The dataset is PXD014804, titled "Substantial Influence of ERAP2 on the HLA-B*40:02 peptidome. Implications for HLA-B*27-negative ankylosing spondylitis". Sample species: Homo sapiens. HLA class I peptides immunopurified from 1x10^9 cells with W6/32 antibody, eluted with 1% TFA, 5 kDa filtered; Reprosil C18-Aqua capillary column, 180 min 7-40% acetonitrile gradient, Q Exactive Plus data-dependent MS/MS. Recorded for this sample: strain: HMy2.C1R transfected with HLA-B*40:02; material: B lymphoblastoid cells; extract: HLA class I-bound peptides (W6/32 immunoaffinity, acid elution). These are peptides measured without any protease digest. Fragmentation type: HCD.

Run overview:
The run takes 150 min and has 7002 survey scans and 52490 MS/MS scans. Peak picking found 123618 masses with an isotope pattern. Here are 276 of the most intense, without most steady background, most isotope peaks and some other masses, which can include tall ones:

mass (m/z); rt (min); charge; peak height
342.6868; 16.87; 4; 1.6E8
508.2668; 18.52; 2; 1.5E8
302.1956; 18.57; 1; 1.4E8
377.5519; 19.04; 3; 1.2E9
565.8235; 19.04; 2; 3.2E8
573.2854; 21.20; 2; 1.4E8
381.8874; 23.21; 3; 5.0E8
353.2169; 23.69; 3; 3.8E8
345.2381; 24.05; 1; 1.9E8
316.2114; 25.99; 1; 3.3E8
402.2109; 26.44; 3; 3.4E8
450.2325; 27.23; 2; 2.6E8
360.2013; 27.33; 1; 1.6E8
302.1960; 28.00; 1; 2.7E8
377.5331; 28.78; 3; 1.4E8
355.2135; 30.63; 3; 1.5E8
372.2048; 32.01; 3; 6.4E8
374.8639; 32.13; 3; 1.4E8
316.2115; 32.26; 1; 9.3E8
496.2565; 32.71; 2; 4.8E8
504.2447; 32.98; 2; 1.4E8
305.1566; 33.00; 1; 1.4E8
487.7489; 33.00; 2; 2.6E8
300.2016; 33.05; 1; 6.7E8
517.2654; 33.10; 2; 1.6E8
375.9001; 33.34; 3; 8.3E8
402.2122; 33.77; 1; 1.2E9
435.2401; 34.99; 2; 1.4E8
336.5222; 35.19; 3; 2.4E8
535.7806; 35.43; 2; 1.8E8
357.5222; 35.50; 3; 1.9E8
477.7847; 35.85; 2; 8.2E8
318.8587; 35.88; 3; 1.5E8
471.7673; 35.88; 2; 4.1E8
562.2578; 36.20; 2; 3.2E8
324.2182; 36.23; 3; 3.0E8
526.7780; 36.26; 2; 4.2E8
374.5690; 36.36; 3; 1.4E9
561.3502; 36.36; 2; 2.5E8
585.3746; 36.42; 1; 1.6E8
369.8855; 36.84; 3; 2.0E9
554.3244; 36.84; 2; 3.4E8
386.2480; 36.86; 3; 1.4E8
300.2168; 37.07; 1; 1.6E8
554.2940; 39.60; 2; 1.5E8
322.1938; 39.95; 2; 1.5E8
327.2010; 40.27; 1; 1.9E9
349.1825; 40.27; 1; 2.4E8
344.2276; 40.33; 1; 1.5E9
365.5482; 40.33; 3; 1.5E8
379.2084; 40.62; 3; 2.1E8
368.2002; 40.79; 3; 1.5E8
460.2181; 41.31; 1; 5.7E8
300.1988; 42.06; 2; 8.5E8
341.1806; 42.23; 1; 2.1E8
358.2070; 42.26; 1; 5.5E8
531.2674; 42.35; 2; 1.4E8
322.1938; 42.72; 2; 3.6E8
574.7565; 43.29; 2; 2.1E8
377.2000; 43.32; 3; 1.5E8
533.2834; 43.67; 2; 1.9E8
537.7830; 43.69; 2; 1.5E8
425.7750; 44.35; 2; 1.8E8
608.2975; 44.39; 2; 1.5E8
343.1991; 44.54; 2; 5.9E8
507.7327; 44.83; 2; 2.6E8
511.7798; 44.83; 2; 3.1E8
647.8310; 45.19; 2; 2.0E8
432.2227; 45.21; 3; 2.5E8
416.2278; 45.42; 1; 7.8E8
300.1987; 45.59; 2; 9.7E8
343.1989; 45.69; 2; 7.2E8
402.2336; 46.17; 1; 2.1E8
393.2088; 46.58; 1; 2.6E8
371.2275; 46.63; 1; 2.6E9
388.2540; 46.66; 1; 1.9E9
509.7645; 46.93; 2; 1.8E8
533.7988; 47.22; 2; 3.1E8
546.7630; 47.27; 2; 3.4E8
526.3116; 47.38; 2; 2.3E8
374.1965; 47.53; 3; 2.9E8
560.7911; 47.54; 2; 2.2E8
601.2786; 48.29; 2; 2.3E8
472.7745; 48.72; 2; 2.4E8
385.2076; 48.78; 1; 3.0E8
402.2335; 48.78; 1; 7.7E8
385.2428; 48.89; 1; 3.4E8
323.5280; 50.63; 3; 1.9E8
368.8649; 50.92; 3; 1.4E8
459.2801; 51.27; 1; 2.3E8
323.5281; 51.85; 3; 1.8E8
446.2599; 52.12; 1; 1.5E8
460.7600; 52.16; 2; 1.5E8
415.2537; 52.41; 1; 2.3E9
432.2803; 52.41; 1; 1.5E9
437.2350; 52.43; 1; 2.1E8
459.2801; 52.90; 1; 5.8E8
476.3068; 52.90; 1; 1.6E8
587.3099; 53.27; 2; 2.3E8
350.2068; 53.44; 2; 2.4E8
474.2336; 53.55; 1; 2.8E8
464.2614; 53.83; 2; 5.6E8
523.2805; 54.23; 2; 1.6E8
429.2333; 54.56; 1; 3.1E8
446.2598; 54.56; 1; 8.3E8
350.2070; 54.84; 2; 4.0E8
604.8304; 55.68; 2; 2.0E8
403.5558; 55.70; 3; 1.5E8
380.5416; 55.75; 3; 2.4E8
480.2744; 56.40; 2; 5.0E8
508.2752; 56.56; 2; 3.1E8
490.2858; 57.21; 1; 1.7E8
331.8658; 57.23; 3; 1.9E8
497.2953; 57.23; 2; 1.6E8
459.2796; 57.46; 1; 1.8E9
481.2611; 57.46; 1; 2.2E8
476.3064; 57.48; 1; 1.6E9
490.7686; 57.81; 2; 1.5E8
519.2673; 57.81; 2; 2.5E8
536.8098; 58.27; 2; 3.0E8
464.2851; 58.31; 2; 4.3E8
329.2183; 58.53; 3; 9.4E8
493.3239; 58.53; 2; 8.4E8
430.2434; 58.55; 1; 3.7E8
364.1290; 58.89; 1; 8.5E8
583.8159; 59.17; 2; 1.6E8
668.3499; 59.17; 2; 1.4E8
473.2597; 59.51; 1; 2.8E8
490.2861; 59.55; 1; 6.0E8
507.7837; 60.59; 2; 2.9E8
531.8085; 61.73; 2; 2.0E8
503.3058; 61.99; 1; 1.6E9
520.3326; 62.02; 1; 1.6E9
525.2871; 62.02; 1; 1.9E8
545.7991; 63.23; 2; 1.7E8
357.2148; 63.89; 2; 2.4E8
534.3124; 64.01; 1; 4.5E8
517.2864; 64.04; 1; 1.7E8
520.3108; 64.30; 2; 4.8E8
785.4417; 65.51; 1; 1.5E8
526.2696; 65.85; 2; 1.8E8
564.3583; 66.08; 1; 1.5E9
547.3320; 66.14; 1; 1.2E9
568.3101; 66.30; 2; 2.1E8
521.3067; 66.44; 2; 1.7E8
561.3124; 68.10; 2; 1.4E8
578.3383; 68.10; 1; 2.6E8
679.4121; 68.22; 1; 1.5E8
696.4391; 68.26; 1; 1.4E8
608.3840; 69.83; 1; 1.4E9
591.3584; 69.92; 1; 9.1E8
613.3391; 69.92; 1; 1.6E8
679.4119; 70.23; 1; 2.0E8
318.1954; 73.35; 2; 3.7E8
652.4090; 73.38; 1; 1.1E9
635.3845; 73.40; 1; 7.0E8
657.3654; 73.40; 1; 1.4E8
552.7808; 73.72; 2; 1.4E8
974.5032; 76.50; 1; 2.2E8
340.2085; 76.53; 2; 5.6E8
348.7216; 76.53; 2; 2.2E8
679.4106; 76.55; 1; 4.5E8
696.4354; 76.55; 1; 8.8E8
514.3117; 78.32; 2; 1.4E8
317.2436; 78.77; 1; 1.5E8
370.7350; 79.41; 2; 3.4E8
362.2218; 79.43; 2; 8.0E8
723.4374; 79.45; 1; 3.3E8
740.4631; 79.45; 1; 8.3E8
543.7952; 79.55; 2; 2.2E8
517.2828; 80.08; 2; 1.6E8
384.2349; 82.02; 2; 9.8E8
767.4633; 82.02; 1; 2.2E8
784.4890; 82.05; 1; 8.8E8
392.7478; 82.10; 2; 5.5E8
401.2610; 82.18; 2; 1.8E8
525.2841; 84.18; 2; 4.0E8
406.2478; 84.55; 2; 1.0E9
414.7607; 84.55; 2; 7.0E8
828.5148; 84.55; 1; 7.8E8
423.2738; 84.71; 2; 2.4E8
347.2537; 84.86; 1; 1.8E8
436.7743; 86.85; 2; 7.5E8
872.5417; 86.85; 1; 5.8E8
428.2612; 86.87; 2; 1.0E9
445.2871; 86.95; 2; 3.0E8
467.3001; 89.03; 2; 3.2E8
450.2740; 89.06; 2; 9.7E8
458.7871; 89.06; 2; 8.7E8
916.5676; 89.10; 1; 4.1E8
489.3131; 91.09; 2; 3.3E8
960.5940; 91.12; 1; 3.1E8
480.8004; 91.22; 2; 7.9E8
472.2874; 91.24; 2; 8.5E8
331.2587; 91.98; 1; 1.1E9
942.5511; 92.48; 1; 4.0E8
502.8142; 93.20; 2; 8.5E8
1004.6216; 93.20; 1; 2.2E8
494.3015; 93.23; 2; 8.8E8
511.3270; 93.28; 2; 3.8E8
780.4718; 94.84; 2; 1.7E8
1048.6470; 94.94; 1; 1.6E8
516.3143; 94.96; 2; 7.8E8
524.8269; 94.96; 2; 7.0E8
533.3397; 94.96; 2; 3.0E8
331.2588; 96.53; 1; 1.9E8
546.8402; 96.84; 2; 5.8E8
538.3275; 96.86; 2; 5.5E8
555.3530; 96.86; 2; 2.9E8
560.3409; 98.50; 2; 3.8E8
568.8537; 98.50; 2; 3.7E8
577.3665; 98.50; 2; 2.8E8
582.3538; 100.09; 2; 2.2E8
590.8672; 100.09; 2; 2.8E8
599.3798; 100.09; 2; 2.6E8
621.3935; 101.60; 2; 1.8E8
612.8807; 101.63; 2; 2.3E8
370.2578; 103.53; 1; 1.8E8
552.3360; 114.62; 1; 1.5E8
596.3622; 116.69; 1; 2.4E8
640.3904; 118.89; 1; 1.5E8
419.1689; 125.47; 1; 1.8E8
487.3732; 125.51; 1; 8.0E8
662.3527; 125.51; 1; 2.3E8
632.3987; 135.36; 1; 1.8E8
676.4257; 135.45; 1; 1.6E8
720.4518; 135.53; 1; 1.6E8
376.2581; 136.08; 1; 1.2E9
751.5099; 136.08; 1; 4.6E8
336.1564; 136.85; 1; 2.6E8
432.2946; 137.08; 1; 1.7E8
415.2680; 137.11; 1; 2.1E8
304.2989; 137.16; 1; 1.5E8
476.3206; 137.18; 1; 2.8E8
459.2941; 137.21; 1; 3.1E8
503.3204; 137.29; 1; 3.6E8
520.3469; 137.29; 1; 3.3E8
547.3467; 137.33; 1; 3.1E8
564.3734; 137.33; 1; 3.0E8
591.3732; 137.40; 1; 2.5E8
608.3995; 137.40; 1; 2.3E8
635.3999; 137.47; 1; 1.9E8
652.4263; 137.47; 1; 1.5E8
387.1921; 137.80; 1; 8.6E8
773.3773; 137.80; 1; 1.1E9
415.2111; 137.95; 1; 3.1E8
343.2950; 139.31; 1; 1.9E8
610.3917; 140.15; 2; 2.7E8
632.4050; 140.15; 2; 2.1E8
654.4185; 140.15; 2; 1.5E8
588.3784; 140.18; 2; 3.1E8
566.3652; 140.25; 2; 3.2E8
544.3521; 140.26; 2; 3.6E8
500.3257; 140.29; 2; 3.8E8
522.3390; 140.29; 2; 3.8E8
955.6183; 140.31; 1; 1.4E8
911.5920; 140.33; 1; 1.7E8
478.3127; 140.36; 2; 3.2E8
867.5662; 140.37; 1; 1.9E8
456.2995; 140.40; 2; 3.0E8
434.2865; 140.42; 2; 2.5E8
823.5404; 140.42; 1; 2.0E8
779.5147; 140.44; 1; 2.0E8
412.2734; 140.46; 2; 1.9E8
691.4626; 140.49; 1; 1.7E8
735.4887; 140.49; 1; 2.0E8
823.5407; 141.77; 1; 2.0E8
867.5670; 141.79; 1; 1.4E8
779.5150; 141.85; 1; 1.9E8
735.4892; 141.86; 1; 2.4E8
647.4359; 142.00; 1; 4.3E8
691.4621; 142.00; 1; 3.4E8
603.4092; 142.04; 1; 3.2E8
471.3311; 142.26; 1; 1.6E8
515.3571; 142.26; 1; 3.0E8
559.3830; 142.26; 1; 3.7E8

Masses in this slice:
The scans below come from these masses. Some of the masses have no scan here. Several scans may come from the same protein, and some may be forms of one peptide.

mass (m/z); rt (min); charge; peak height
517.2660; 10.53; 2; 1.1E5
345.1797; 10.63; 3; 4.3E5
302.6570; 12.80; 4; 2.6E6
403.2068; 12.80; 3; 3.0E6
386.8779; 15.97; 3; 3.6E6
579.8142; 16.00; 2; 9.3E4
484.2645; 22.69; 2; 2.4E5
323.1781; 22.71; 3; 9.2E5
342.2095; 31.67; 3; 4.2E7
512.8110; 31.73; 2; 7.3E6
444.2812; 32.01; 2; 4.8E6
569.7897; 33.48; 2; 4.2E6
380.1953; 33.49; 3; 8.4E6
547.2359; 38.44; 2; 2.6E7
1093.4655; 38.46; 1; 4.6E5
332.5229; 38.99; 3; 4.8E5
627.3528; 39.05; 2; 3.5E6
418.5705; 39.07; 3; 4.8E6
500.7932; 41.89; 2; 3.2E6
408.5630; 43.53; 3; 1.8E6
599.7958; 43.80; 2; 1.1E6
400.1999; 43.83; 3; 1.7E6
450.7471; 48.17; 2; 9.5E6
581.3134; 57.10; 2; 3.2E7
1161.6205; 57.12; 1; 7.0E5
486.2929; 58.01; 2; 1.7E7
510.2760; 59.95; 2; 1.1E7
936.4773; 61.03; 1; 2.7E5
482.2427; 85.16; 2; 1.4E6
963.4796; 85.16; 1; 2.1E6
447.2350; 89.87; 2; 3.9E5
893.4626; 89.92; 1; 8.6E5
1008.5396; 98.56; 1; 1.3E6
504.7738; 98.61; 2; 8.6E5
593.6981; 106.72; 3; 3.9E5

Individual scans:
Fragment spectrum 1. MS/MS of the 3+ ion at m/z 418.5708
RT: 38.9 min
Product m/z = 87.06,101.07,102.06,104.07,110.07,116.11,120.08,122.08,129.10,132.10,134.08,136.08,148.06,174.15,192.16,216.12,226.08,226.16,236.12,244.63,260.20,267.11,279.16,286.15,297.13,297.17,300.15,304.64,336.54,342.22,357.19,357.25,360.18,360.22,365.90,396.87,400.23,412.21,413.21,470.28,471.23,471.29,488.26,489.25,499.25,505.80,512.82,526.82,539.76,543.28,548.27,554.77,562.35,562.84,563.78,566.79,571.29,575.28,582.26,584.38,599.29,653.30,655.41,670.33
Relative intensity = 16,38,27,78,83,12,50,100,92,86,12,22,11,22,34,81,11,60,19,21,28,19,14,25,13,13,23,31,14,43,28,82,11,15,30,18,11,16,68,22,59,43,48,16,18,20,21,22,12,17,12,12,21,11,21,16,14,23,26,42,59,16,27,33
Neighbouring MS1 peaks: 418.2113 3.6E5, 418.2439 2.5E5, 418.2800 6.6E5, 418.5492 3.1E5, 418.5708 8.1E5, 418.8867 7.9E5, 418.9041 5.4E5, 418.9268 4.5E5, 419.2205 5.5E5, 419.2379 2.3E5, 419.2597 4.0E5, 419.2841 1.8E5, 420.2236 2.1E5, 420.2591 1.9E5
Ion assignments:
ion	m/z
y1 +L	132.10
y2 +K	260.20
y3 +P	357.25
y4 +N	471.29
y5 +I	584.38
y6 +A	655.41
b2 +RE	286.15
b3 +A	357.19
b4 +N	471.23
b4++	236.12
b5 +Q	599.29
b5++	300.15
b6 +A	670.33
b5-NH3	582.26
b6-NH3	653.30
b9-NH3++	489.25
imm N	87.06
imm Q	101.07
imm E	102.06
Likeliest peptide: REANQAINPKL
Assignment confidence: 0.99
Source protein: Probable ATP-dependent RNA helicase DDX5 (DDX5, P17844)

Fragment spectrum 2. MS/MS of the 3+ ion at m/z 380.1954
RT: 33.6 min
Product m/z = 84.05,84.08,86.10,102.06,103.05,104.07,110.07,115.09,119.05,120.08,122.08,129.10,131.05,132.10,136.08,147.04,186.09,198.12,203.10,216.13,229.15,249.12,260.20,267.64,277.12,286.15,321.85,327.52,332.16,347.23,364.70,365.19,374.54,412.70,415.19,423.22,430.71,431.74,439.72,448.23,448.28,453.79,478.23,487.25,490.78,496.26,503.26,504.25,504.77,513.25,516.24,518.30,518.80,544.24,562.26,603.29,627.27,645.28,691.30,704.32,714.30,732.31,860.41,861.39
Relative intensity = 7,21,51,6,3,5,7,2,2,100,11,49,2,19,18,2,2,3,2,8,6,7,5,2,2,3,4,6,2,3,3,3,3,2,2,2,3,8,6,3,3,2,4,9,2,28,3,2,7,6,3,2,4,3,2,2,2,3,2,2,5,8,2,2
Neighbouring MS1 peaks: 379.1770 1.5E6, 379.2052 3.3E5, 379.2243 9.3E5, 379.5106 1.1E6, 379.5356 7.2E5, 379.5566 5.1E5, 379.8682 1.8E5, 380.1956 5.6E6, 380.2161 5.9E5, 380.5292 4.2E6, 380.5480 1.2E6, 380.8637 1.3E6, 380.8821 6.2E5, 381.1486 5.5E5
Ion assignments:
ion	m/z
y1 +L	132.10
y2 +K	260.20
y3 +S	347.23
y4 +T	448.28
y7++ +REE	431.74
y8++ +E	496.26
b2 +FE	277.12
b4 +RE	562.26
b5 +E	691.30
b8++ +TSK	504.25
y7-NH3++	423.22
y8-H2O++	487.25
b7-H2O	861.39
a2	249.12
internal SK-H2O	198.12
internal SK	216.13
internal ER	286.15
internal ERE	415.19
internal REET	516.24
internal EREE	544.24
imm E-H2O	84.05
imm K-NH3	84.08
imm L/I	86.10
imm E	102.06
imm F	120.08
Likeliest peptide: FEREETSKL
Assignment confidence: 0.99
Source protein: Transcription factor HIVEP2 (HIVEP2, P31629)

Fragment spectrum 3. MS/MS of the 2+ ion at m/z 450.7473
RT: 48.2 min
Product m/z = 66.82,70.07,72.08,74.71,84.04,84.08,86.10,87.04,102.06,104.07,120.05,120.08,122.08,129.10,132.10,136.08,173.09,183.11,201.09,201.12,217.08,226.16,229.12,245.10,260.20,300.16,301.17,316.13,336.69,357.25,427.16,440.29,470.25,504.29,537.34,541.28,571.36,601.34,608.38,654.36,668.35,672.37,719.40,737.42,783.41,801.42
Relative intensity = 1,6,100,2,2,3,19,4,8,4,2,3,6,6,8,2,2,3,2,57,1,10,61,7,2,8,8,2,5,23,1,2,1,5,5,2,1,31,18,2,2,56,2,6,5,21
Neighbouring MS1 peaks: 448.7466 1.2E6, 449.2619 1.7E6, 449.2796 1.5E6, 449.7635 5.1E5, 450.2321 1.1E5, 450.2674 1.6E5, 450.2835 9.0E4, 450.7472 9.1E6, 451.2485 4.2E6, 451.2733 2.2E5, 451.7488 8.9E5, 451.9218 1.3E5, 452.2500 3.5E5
Ion assignments:
ion	m/z
y1 +L	132.10
y2 +K	260.20
y3 +P	357.25
y4 +M(ox)	504.29
y5 +P	601.34
y5++	301.17
y6 +A	672.37
y6++	336.69
y7 +E	801.42
b2 +VE	229.12
b3 +A	300.16
y4-CH4SO	440.29
y5-CH4SO	537.34
y6-CH4SO	608.38
y7-CH4SO	737.42
y7-H2O	783.41
a2	201.12
internal EA-CO	173.09
internal EA	201.09
internal PK	226.16
internal PM(ox)	245.10
internal APM(ox)	316.13
internal PM(ox)PK	470.25
imm P	70.07
imm V	72.08
imm E-H2O	84.04
imm K-NH3	84.08
imm L/I	86.10
imm E	102.06
Likeliest peptide: VEAPM(ox)PKL
Assignment confidence: 0.99
Source protein: Heat shock protein beta-1 (HSPB1, P04792)

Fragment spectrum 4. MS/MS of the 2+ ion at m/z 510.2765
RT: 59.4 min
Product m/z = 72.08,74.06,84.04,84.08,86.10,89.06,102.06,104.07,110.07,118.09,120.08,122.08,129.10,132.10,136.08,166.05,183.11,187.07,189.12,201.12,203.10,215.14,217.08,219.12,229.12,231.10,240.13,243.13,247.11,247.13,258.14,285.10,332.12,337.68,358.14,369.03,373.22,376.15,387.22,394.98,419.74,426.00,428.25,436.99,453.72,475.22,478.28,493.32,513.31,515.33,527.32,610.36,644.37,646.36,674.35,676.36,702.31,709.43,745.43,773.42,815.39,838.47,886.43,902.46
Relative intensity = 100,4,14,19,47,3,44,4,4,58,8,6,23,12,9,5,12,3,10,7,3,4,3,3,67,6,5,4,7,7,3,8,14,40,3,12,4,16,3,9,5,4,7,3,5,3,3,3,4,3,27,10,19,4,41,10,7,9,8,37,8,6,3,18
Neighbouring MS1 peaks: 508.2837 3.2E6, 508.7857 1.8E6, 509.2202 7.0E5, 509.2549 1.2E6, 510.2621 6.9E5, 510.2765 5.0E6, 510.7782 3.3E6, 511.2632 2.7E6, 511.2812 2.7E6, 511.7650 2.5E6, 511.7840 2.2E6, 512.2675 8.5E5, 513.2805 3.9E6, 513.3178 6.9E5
Ion assignments:
ion	m/z
y1 +V	118.09
y2 +E	247.13
b2 +KE	258.14
b4 +GL	428.25
b5 +V	527.32
b6 +M(ox)	674.35
b6++	337.68
b7 +V	773.42
b7++	387.22
b8 +E	902.46
y2-H2O	229.12
y4-H2O	475.22
b2-H2O	240.13
b6-CH4SO	610.36
b7-CH4SO	709.43
b8-CH4SO	838.47
a6	646.36
a7	745.43
internal EG	187.07
internal VM(ox)-CO	219.12
internal VM(ox)	247.11
internal M(ox)VE	376.15
imm V	72.08
imm E-H2O	84.04
imm K-NH3	84.08
imm L/I	86.10
imm E	102.06
Likeliest peptide: KEGLVM(ox)VEV
Assignment confidence: 0.99
Source protein: Staphylococcal nuclease domain-containing protein 1 (SND1, Q7KZF4)

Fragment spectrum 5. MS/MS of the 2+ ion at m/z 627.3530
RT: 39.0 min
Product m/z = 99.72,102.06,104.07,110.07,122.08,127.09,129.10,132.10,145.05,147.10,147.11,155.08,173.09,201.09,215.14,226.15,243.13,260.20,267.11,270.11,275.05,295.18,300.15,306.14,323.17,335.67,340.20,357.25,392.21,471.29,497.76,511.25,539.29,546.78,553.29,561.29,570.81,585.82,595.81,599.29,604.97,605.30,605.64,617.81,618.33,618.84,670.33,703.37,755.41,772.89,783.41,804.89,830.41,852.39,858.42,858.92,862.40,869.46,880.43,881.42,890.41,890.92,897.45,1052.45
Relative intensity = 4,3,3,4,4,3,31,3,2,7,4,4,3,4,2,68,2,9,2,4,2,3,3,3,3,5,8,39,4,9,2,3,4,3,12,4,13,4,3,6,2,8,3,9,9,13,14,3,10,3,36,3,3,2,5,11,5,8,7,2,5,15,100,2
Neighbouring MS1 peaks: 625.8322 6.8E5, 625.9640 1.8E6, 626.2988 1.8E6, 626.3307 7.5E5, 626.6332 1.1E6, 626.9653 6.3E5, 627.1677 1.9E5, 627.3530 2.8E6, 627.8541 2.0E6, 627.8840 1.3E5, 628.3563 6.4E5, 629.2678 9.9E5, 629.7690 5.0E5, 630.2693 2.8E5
Same neutral mass as scan 1, at another charge and at about the same time. The peaks in common include that scan's b5, b5++, b6, y1, y2, y3 and y4.
Ion assignments:
ion	m/z
y1 +L	132.10
y2 +K	260.20
y3 +P	357.25
y4 +N	471.29
b5	599.29
b5++	300.15
b6 +A	670.33
b6++	335.67
b7 +I	783.41
b7++	392.21
b8 +N	897.45
b9++ +P	497.76
b8-NH3	880.43
b10-NH3++	553.29
a7	755.41
a8	869.46
precursor-NH3++	618.84
internal EA-CO	173.09
internal EA	201.09
internal PK	226.15
internal NPK	340.20
imm E	102.06
Likeliest peptide: REANQAINPKL
Assignment confidence: 0.99
Source protein: Probable ATP-dependent RNA helicase DDX5 (DDX5, P17844)

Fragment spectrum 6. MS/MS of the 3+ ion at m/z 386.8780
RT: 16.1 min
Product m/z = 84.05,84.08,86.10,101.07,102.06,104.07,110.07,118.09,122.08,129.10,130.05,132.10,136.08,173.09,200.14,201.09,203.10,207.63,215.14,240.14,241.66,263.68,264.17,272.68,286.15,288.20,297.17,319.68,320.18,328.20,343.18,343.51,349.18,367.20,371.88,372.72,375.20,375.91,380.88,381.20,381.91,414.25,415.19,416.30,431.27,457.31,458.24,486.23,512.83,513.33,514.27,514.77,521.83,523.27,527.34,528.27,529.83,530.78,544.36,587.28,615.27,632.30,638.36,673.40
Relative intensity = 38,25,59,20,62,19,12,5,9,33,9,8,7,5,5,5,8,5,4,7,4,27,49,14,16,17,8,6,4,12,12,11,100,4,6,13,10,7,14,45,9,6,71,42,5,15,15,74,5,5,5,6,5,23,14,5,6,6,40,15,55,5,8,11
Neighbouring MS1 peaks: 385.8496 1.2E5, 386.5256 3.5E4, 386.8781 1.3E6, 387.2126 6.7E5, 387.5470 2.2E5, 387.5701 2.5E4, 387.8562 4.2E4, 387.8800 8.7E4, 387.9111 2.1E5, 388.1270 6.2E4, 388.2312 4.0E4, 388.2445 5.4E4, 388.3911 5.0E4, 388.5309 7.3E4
Ion assignments:
ion	m/z
y1 +L	132.10
y2 +R	288.20
y3 +K	416.30
y4 +Q	544.36
y4++	272.68
y5 +E	673.40
y6++ +A	372.72
b2 +RE	286.15
b3 +E	415.19
b4 +A	486.23
b5 +E	615.27
b8++ +QKR	514.27
y3-NH3++	200.14
y4-NH3	527.34
y4-NH3++	264.17
y5-H2O++	328.20
a4	458.24
a5	587.28
precursor-H2O+++	380.88
precursor-NH3+++	381.20
internal EA-CO	173.09
internal EA	201.09
imm E-H2O	84.05
imm K-NH3	84.08
imm L/I	86.10
imm Q	101.07
imm E	102.06
b8++ iso1	514.77
Likeliest peptide: REEAEQKRL
Assignment confidence: 0.99
Source protein: Caprin-1 (CAPRIN1, Q14444)

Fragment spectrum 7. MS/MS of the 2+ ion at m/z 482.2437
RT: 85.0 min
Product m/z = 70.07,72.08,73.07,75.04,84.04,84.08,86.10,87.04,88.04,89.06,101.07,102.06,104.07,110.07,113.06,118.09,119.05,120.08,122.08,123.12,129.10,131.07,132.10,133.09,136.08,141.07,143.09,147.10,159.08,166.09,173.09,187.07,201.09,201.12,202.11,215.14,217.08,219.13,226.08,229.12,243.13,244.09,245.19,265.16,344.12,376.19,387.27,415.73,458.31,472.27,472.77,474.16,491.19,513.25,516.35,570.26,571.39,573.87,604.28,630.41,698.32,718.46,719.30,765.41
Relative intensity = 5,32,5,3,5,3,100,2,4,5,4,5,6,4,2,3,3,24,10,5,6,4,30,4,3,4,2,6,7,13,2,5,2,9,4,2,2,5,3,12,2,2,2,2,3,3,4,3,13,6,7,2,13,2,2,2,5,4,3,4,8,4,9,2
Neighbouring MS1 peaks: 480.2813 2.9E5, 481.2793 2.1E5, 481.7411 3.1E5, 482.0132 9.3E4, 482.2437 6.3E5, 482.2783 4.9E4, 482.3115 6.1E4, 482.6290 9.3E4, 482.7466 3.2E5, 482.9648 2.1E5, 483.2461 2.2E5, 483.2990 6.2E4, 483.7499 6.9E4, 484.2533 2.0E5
Ion assignments:
ion	m/z
y1 +L	132.10
y2 +L	245.19
b2 +VE	229.12
b6	604.28
b7 +D	719.30
a2	201.12
internal GGND	344.12
imm V	72.08
imm E-H2O	84.04
imm L/I	86.10
imm D	88.04
imm E	102.06
imm F	120.08
Likeliest peptide: VEFGGNDLL
Assignment confidence: 0.98
Source protein: E3 ubiquitin-protein ligase UBR4 (UBR4, Q5T4S7)

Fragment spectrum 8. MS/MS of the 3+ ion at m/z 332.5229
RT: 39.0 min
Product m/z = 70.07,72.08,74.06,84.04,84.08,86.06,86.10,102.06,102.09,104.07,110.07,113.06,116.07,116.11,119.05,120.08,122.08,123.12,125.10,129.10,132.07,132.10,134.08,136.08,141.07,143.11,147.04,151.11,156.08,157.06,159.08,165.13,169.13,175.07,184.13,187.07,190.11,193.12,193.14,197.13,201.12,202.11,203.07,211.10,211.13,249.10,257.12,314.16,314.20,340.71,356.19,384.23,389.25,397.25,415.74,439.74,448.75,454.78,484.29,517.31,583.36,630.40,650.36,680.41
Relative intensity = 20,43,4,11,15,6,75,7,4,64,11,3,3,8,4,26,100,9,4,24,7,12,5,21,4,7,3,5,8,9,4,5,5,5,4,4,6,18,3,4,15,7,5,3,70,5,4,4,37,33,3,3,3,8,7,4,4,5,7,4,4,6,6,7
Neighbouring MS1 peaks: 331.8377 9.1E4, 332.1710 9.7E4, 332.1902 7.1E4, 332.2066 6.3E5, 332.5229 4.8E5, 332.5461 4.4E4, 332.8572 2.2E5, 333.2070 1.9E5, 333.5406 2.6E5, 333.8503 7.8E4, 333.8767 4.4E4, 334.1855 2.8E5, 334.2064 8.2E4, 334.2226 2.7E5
Ion assignments:
ion	m/z
y1 +H	156.08
y2 +T	257.12
y3 +V	356.19
y4 +K	484.29
y5 +V	583.36
y6 +P	680.41
y6++	340.71
y7++ +L	397.25
b2 +SD	203.07
a2	175.07
imm P	70.07
imm V	72.08
imm T	74.06
imm K-NH3	84.08
imm L/I	86.10
imm H	110.07
Likeliest peptide: SDLPVKVTH
Assignment confidence: 0.99
Source protein: SWI/SNF-related matrix-associated actin-dependent regulator of chromatin subfamily A member 2 (SMARCA2, P51531)

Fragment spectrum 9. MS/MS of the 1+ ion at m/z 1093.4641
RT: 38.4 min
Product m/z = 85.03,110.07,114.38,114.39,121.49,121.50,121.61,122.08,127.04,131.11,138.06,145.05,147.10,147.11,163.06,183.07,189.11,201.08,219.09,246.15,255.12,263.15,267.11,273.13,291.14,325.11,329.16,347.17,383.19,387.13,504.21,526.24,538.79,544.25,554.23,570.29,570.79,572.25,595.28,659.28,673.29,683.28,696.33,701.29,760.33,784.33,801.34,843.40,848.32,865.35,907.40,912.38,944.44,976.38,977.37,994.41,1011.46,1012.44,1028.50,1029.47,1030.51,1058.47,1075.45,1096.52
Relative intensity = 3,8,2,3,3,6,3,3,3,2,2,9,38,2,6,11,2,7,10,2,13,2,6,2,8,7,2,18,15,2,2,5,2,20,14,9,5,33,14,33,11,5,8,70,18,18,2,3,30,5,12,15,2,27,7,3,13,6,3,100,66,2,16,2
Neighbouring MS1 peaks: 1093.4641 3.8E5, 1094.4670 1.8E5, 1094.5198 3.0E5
Ion assignments:
ion	m/z
y2 +QV	246.15
y5 +HEM(ox)	659.28
y6 +T	760.33
y7 +F	907.40
b5	572.25
b6 +E	701.29
b7 +M(ox)	848.32
b8 +Q	976.38
y4-H2O	504.21
y5-CH4SO	595.28
y6-CH4SO	696.33
y7-CH4SO	843.40
b5-H2O	554.23
b6-H2O	683.28
b7-CH4SO	784.33
b8-CH4SO	912.38
a5	544.25
a6	673.29
precursor-CH4SO	1029.47
precursor-H2O	1075.45
imm H	110.07
Likeliest peptide: GEFTHEM(ox)QV
Assignment confidence: 0.99
Source protein: Polycomb group protein ASXL1 (ASXL1, Q8IXJ9)

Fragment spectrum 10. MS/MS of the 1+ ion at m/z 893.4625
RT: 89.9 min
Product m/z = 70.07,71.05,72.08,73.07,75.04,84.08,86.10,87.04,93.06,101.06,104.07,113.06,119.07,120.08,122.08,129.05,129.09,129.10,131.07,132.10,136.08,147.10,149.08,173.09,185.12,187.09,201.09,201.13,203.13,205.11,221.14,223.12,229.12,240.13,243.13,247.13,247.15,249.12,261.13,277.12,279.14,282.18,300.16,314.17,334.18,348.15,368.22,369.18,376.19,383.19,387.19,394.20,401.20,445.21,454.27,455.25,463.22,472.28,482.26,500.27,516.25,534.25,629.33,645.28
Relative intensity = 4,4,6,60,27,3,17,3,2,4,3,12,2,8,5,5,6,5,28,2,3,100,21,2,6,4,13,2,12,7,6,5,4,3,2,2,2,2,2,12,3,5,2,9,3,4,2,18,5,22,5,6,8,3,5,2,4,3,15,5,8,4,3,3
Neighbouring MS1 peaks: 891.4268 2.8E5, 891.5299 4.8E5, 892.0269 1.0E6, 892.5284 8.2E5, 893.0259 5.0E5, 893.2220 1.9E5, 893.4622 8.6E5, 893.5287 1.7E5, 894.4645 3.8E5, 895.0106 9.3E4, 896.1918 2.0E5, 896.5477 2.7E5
Ion assignments:
ion	m/z
y2 +EV	247.13
y3 +F	394.20
b2 +AE	201.09
b3 +I	314.17
b4 +S	401.20
b5 +V	500.27
y2-H2O	229.12
y3-H2O	376.19
b4-H2O	383.19
b5-H2O	482.26
b6-H2O	629.33
a2	173.09
a5	472.28
internal SVF	334.18
internal SVFE	463.22
imm V	72.08
imm L/I	86.10
imm F	120.08
Likeliest peptide: AEISVFEV
Assignment confidence: 0.99
Source protein: Mannosyl-oligosaccharide 1,2-alpha-mannosidase IA (MAN1A1, P33908)

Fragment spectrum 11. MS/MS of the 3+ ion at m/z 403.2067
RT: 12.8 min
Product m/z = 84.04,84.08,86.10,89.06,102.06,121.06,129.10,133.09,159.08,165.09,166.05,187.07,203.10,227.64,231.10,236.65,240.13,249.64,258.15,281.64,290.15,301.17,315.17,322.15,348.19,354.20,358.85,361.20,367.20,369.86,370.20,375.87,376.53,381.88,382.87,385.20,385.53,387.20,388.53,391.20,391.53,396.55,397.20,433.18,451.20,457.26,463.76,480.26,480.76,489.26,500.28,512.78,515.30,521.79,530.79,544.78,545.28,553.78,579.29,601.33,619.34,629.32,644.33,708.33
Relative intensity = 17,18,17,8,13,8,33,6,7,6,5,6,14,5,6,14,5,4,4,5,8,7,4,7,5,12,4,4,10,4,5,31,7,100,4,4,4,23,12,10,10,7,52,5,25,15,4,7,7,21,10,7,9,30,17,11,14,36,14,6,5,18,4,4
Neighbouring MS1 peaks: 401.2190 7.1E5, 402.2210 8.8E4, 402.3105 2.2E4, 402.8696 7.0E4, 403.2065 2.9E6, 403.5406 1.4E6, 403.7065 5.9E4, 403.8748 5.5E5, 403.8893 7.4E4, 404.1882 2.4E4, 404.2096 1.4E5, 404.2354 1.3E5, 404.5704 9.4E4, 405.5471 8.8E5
Ion assignments:
ion	m/z
y1 +M(ox)	166.05
y2 +R	322.15
y3 +E	451.20
y4 +K	579.29
y4++	290.15
y5 +E	708.33
y7++ +RI	489.26
y8++ +E	553.78
b2 +TE	231.10
b3 +R	387.20
b4 +I	500.28
b5 +E	629.32
b5++	315.17
b8++ +KER	521.79
y3-H2O	433.18
y4-CH4SO	515.30
y4-CH4SO++	258.15
y4-NH3++	281.64
y7-CH4SO++	457.26
y7-H2O++	480.26
y7-NH3++	480.76
y8-H2O++	544.78
y8-NH3++	545.28
b8-H2O++	512.78
a2	203.10
a5	601.33
precursor-CH4SO+++	381.88
precursor-H2O+++	397.20
imm E-H2O	84.04
imm K-NH3	84.08
imm L/I	86.10
imm E	102.06
Likeliest peptide: TERIEKERM(ox)
Assignment confidence: 0.99
Source protein: SWI/SNF-related matrix-associated actin-dependent regulator of chromatin subfamily A member 2 (SMARCA2, P51531)

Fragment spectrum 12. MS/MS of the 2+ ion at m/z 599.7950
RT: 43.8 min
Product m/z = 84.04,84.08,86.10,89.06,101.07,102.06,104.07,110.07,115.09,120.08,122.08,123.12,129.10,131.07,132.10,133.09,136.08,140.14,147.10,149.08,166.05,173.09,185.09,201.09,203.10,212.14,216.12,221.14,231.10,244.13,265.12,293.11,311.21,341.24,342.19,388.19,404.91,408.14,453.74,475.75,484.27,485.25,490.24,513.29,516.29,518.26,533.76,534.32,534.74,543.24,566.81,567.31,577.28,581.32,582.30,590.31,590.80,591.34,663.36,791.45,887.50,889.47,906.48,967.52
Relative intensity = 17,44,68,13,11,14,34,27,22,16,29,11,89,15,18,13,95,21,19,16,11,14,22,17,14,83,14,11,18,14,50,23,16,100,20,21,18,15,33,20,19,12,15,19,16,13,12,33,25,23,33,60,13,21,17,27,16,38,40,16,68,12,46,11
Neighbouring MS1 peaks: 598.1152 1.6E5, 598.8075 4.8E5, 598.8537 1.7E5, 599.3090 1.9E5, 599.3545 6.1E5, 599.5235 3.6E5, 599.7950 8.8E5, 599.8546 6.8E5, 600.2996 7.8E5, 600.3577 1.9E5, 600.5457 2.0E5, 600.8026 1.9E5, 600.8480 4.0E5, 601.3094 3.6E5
Ion assignments:
ion	m/z
y1 +L	132.10
y4 +RNN	516.29
y5 +F	663.36
y6 +K	791.45
y7 +D	906.48
y7++	453.74
y8++ +E	518.26
b2 +YE	293.11
b3 +D	408.14
a2	265.12
precursor-H2O++	590.80
imm E-H2O	84.04
imm K-NH3	84.08
imm L/I	86.10
imm E	102.06
imm F	120.08
imm Y	136.08
Likeliest peptide: YEDKFRNNL
Assignment confidence: 0.99
Source protein: Nucleotide exchange factor SIL1 (SIL1, Q9H173)

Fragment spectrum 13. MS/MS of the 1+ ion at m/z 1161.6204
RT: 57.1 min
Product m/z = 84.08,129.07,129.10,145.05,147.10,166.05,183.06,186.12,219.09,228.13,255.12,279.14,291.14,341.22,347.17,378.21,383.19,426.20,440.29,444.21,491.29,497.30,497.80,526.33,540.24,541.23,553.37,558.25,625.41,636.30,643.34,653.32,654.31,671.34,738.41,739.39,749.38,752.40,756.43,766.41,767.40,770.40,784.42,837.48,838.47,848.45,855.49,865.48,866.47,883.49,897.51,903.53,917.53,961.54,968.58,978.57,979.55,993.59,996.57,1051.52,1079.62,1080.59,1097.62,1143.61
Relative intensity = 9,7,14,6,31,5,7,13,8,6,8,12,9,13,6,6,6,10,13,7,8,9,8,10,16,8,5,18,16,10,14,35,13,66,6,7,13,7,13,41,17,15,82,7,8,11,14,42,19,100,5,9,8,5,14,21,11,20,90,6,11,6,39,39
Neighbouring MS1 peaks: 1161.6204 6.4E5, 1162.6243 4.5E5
Ion assignments:
ion	m/z
y1 +M(ox)	166.05
y2 +I	279.14
y3 +V	378.21
y4 +I	491.29
y8	903.53
b4	444.21
b5 +N	558.25
b6 +I	671.34
b7 +I	784.42
b8 +V	883.49
b9 +I	996.57
b5-H2O	540.24
b5-NH3	541.23
b6-H2O	653.32
b6-NH3	654.31
b7-H2O	766.41
b7-NH3	767.40
b8-H2O	865.48
b8-NH3	866.47
b9-H2O	978.57
a6	643.34
a7	756.43
a8	855.49
a9	968.58
precursor-CH4SO	1097.62
precursor-H2O	1143.61
internal GK	186.12
internal NI	228.13
internal NII	341.22
internal NIIV	440.29
imm K-NH3	84.08
Likeliest peptide: EEGKNIIVIM(ox)
Assignment confidence: 0.99
Source protein: E3 ubiquitin-protein ligase UBR4 (UBR4, Q5T4S7)

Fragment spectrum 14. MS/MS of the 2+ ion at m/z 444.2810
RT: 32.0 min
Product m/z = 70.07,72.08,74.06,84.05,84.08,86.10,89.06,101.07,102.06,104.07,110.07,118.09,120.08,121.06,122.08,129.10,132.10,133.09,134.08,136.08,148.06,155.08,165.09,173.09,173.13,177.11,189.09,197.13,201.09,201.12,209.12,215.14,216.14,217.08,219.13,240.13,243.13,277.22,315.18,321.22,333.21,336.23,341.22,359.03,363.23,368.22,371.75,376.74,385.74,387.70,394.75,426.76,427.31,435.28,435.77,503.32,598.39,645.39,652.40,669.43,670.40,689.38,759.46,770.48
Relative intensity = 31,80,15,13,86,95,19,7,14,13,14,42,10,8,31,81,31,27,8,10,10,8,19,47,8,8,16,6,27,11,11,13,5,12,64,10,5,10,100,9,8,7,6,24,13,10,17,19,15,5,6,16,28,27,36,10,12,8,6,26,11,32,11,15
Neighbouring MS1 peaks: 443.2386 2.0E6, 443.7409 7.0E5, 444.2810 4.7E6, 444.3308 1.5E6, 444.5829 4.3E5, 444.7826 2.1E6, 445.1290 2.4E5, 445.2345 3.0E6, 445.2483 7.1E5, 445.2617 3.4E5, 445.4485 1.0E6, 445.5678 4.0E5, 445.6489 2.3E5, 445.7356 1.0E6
Ion assignments:
ion	m/z
y1 +V	118.09
y2 +T	219.13
y7	759.46
b5	598.39
b6 +A	669.43
b7 +T	770.48
b7++	385.74
y2-H2O	201.12
b2-H2O	240.13
b6-NH3	652.40
b7-H2O++	376.74
precursor-H2O++	435.28
precursor-NH3++	435.77
imm V	72.08
imm T	74.06
imm E-H2O	84.05
imm K-NH3	84.08
imm L/I	86.10
imm E	102.06
Likeliest peptide: KEKVLATV
Assignment confidence: 0.99
Source protein: Large ribosomal subunit protein eL6 (RPL6, Q02878)

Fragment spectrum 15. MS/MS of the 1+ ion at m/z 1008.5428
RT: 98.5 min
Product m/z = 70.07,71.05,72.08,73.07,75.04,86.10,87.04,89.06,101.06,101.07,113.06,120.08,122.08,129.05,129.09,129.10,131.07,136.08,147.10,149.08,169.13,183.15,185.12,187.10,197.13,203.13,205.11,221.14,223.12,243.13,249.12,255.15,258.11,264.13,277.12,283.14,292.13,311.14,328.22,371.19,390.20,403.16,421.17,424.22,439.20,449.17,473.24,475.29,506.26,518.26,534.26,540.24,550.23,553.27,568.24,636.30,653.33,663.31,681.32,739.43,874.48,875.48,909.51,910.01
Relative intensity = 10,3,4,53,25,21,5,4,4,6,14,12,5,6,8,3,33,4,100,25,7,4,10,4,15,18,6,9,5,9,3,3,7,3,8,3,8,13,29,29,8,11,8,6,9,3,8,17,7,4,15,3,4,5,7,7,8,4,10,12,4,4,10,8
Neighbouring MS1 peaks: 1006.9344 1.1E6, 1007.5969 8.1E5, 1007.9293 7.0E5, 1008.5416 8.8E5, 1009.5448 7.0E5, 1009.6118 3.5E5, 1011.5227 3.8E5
Ion assignments:
ion	m/z
y3 +PVL	328.22
y4 +F	475.29
b2 +IE	243.13
b3 +Q	371.19
b4 +Y	534.26
b5 +F	681.32
b5-H2O	663.31
a4	506.26
a5	653.33
internal EQY-H2O	403.16
internal EQY	421.17
internal QYF	439.20
internal EQYF	568.24
imm P	70.07
imm V	72.08
imm L/I	86.10
imm Q	101.07
imm F	120.08
imm Y	136.08
Likeliest peptide: IEQYFPVL
Assignment confidence: 0.99
Source protein: UAP56-interacting factor (FYTTD1, Q96QD9)

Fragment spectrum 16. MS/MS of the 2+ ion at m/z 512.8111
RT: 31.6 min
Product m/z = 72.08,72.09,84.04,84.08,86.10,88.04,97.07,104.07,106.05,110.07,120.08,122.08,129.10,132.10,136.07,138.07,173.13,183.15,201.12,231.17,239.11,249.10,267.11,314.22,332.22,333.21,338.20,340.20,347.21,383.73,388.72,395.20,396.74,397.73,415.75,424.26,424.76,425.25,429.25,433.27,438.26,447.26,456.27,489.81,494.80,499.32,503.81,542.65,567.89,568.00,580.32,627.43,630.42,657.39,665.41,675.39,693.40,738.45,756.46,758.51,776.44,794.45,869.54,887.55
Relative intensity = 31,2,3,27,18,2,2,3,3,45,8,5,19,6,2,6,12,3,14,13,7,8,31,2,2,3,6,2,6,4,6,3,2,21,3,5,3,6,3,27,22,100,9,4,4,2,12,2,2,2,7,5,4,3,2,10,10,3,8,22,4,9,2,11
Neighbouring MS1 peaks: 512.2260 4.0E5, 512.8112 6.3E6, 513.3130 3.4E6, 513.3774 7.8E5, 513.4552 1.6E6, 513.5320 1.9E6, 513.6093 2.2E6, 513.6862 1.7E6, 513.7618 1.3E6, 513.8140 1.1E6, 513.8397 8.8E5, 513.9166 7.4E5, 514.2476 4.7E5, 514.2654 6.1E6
Ion assignments:
ion	m/z
y1 +L	132.10
y2 +V	231.17
y3 +T	332.22
y6 +GKI	630.42
y7 +K	758.51
y8 +E	887.55
b2 +HE	267.11
b3 +K	395.20
b5 +GK	580.32
b6 +I	693.40
b6++	347.21
b7 +T	794.45
b7++	397.73
b8++ +V	447.26
y8-H2O	869.54
b2-H2O	249.10
b6-H2O	675.39
b6-H2O++	338.20
b7-H2O	776.44
b7-H2O++	388.72
b8-H2O++	438.26
a2	239.11
a6	665.41
precursor-H2O++	503.81
internal TV-CO	173.13
internal TV	201.12
imm V	72.08
imm E-H2O	84.04
imm K-NH3	84.08
imm L/I	86.10
imm H	110.07
Likeliest peptide: HEKGKITVL
Assignment confidence: 0.99
Source protein: E3 ubiquitin-protein ligase UBR4 (UBR4, Q5T4S7)

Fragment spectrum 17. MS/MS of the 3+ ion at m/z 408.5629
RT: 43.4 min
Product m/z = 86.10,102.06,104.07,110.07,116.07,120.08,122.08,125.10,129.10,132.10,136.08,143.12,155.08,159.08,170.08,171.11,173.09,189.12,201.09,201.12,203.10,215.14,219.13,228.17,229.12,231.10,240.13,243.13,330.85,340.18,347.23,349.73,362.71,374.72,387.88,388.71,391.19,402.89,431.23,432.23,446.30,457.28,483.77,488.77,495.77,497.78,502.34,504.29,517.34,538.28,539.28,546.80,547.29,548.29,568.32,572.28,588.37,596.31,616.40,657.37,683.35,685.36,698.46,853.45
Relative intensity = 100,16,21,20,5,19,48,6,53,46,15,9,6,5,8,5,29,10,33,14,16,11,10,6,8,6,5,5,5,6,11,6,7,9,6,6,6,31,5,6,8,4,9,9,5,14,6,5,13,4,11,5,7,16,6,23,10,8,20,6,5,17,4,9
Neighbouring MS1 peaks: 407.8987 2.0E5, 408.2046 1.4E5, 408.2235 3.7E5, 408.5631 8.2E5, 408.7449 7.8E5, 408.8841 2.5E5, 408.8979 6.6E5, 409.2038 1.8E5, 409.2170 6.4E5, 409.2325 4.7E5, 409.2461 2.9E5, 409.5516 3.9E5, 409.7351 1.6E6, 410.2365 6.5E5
Ion assignments:
ion	m/z
y1 +L	132.10
y2 +G	189.12
y6++	362.71
y7 +E	853.45
y8++ +I	483.77
y9++ +E	548.29
b9++	546.80
y2-H2O	171.11
y9-H2O++	539.28
b2-H2O	240.13
b9-NH3++	538.28
precursor-NH3+++	402.89
imm L/I	86.10
imm E	102.06
imm H	110.07
Likeliest peptide: KEIEERLHGL
Assignment confidence: 0.99
Source protein: Phospholipase DDHD1 (DDHD1, Q8NEL9)

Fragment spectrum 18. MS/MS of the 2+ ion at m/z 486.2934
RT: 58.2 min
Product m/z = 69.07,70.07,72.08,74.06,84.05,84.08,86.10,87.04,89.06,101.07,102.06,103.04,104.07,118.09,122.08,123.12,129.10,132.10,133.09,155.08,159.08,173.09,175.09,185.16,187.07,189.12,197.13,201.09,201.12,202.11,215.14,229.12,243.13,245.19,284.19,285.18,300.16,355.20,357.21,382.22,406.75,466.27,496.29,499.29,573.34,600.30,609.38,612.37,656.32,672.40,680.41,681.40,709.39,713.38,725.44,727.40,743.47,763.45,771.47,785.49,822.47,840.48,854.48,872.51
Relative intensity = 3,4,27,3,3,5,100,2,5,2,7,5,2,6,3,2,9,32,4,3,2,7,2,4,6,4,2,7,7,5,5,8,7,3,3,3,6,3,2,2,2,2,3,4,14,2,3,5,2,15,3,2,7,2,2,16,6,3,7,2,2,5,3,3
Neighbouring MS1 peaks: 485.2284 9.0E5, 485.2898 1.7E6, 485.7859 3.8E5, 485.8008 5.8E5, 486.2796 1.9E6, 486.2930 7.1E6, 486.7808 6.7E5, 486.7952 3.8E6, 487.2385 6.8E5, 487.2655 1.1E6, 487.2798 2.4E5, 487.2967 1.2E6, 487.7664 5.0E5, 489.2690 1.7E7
Ion assignments:
ion	m/z
y1 +L	132.10
y2 +I	245.19
y7	743.47
y8 +E	872.51
b2 +VE	229.12
b3 +K	357.21
b7	727.40
b8 +I	840.48
b7-H2O	709.39
b7-H2O++	355.20
b8-H2O	822.47
a2	201.12
internal PV	197.13
imm P	70.07
imm V	72.08
imm E-H2O	84.05
imm K-NH3	84.08
imm L/I	86.10
imm E	102.06
Likeliest peptide: VEKPVSSIL
Assignment confidence: 0.99
Source protein: Ena/VASP-like protein (EVL, Q9UI08)

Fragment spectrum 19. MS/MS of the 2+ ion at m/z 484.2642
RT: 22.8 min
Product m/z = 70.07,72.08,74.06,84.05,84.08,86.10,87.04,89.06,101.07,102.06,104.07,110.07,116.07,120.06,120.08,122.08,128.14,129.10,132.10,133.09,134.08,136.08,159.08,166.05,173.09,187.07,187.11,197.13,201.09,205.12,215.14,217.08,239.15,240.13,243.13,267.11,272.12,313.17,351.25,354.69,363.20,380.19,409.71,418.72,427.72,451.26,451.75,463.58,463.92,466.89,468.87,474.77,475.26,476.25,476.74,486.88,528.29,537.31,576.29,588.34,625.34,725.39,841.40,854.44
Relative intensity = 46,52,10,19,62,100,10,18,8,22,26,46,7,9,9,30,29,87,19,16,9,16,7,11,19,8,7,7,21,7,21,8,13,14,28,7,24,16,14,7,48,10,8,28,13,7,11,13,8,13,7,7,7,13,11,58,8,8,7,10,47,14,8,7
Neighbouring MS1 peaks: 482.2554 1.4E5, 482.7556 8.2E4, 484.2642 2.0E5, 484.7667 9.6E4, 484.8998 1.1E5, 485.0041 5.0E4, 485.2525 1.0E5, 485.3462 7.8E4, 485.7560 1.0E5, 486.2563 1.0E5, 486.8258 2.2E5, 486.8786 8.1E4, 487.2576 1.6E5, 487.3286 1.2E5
Ion assignments:
ion	m/z
y1 +L	132.10
y5	588.34
y6 +H	725.39
y6++	363.20
y7 +E	854.44
y7++	427.72
b2 +IE	243.13
b3 +H	380.19
b7++	418.72
y6-NH3++	354.69
b7-H2O++	409.71
a2	215.14
precursor-H2O++	475.26
imm E-H2O	84.05
imm K-NH3	84.08
imm L/I	86.10
imm Q	101.07
imm E	102.06
imm H	110.07
Likeliest peptide: IEHAQKEL
Assignment confidence: 0.95
Source protein: Pre-mRNA-splicing factor SPF27 (BCAS2, O75934)

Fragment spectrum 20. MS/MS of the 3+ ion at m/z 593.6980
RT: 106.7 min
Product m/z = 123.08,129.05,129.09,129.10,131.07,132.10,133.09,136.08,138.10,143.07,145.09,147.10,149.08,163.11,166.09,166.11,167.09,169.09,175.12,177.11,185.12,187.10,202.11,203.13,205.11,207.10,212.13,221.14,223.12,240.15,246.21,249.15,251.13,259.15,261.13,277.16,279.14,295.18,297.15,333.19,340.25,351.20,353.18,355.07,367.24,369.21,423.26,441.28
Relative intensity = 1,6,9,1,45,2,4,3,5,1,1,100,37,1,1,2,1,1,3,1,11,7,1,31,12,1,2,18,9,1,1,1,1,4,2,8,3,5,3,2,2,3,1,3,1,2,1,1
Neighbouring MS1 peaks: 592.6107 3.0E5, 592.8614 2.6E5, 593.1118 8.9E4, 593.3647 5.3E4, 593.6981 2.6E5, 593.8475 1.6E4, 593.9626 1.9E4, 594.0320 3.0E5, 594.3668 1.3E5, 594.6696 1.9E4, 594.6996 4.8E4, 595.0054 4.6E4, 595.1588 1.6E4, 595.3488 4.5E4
Ion assignments: no assignments
Likeliest peptide: unknown

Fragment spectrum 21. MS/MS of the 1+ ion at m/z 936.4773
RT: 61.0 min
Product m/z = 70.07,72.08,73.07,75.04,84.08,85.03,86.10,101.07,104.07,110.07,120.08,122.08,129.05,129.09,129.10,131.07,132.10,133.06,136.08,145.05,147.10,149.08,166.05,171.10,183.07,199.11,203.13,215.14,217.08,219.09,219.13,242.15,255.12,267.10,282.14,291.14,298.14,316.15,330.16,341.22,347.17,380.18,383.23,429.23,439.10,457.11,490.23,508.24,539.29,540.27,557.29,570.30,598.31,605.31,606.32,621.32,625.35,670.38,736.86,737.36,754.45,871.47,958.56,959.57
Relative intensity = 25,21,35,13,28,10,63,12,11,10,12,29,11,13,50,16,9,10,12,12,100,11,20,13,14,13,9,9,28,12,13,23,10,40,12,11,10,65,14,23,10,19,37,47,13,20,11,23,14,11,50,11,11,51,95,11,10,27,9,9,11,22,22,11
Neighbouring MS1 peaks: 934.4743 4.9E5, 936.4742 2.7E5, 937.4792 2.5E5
Ion assignments:
ion	m/z
y1 +M(ox)	166.05
y2 +T	267.10
y3 +I	380.18
y4 +Q	508.24
y5 +L	621.32
b2 +SE	217.08
b3 +V	316.15
b4 +L	429.23
b5 +Q	557.29
b6 +I	670.38
y4-H2O	490.23
b5-H2O	539.29
b5-NH3	540.27
internal VLQ	341.22
imm V	72.08
imm L/I	86.10
imm Q	101.07
Likeliest peptide: SEVLQITM(ox)
Assignment confidence: 0.90
Source protein: Cell cycle checkpoint protein RAD1 (RAD1, O60671)

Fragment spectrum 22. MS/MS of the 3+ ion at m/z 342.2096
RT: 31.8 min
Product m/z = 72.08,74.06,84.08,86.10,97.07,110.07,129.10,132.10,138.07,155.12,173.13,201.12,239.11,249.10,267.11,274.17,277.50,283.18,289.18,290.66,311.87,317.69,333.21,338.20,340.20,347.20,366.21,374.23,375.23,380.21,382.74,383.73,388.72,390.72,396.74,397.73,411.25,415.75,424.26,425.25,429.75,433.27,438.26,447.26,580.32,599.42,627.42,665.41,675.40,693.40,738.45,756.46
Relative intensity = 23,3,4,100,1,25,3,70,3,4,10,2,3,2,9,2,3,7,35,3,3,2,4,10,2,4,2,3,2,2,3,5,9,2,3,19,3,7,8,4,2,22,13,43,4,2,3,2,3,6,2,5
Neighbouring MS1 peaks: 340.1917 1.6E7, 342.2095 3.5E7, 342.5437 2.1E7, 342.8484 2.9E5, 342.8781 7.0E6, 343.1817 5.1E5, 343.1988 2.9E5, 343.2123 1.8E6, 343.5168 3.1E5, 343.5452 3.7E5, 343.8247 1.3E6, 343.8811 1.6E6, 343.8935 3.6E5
Same neutral mass as scan 16, at another charge and at about the same time. Recurring here: that scan's b2, b5, b6, b6++, b7++, b8++ and y1.
Ion assignments:
ion	m/z
y1 +L	132.10
b2 +HE	267.11
b5 +KGK	580.32
b5++	290.66
b6 +I	693.40
b6++	347.20
b7++ +T	397.73
b8++ +V	447.26
b2-H2O	249.10
b6-H2O	675.40
b6-H2O++	338.20
b7-H2O++	388.72
b8-H2O++	438.26
a2	239.11
a6	665.41
internal TV-CO	173.13
internal TV	201.12
imm V	72.08
imm T	74.06
imm K-NH3	84.08
imm L/I	86.10
imm H	110.07
Likeliest peptide: HEKGKITVL
Assignment confidence: 0.98
Source protein: E3 ubiquitin-protein ligase UBR4 (UBR4, Q5T4S7)

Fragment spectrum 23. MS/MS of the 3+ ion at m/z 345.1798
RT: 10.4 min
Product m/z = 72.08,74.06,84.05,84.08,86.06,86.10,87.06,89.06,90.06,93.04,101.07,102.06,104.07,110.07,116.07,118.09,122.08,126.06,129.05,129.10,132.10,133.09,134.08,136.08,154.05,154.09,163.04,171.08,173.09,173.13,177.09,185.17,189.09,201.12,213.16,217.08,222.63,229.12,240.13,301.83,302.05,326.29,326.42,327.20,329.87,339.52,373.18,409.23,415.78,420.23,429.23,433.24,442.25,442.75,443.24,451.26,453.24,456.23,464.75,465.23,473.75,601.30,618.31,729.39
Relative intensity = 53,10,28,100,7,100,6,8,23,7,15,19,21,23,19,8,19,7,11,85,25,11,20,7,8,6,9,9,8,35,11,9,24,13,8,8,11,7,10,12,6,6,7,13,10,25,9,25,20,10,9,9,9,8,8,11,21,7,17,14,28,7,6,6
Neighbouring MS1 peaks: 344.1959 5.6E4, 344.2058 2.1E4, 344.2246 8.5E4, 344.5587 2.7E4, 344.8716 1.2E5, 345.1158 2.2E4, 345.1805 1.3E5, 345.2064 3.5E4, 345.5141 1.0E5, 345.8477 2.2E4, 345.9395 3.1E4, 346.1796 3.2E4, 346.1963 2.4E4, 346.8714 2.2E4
Ion assignments:
ion	m/z
y1 +A	90.06
y2 +S	177.09
y4 +KQ	433.24
y7++ +RVE	409.23
y8++ +E	473.75
b2 +SE	217.08
b3 +R	373.18
b5 +VE	601.30
b6 +K	729.39
b7++ +Q	429.23
y8-H2O++	464.75
y8-NH3++	465.23
b7-H2O++	420.23
a2	189.09
imm V	72.08
imm E-H2O	84.05
imm K-NH3	84.08
imm Q	101.07
imm E	102.06
Likeliest peptide: SERVEKQSA
Assignment confidence: 0.99
Source protein: SWI/SNF-related matrix-associated actin-dependent regulator of chromatin subfamily A member 2 (SMARCA2, P51531)

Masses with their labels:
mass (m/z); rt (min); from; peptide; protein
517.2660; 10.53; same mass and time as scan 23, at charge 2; SERVEKQSA; SMARCA2
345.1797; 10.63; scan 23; SERVEKQSA; SMARCA2
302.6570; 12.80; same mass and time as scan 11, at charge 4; TERIEKERM(ox); SMARCA2
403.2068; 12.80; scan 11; TERIEKERM(ox); SMARCA2
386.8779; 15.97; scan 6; REEAEQKRL; CAPRIN1
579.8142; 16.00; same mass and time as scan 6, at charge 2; REEAEQKRL; CAPRIN1
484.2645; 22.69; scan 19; IEHAQKEL; BCAS2
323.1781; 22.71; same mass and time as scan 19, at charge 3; IEHAQKEL; BCAS2
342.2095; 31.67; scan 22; HEKGKITVL; UBR4
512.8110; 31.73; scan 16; HEKGKITVL; UBR4
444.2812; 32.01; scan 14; KEKVLATV; RPL6
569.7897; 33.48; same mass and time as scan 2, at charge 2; FEREETSKL; HIVEP2
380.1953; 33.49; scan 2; FEREETSKL; HIVEP2
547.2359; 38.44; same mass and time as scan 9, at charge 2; GEFTHEM(ox)QV; ASXL1
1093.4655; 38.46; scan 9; GEFTHEM(ox)QV; ASXL1
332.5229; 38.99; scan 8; SDLPVKVTH; SMARCA2
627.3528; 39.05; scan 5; REANQAINPKL; DDX5
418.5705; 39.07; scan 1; REANQAINPKL; DDX5
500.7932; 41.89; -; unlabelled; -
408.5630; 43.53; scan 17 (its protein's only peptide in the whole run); KEIEERLHGL; DDHD1 (rests on one peptide)
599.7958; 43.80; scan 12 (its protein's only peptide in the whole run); YEDKFRNNL; SIL1 (rests on one peptide)
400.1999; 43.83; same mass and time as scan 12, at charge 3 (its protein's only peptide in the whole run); YEDKFRNNL; SIL1 (rests on one peptide)
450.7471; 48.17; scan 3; VEAPM(ox)PKL; HSPB1
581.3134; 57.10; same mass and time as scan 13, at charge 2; EEGKNIIVIM(ox); UBR4
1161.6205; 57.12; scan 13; EEGKNIIVIM(ox); UBR4
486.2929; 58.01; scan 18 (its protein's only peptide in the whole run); VEKPVSSIL; EVL (rests on one peptide)
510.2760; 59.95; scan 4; KEGLVM(ox)VEV; SND1
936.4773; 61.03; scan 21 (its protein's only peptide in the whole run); SEVLQITM(ox); RAD1 (rests on one peptide)
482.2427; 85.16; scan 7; VEFGGNDLL; UBR4
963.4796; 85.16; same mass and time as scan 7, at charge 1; VEFGGNDLL; UBR4
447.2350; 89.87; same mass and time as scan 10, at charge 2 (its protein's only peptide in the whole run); AEISVFEV; MAN1A1 (rests on one peptide)
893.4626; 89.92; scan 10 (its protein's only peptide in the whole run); AEISVFEV; MAN1A1 (rests on one peptide)
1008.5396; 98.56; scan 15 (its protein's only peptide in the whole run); IEQYFPVL; FYTTD1 (rests on one peptide)
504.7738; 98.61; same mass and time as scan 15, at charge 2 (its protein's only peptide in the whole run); IEQYFPVL; FYTTD1 (rests on one peptide)
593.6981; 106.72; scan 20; unlabelled; -

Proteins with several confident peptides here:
- Scans 7, 13, 16 and 22: 3 peptides of E3 ubiquitin-protein ligase UBR4 (UBR4, Q5T4S7). These scans cover residues 1916-1924, 2055-2064 and 2301-2309 of its 5183 residues.
- Scans 8, 11 and 23: 3 peptides of SWI/SNF-related matrix-associated actin-dependent regulator of chromatin subfamily A member 2 (SMARCA2, P51531). These scans cover residues 495-503, 591-599 and 709-717 of its 1590 residues.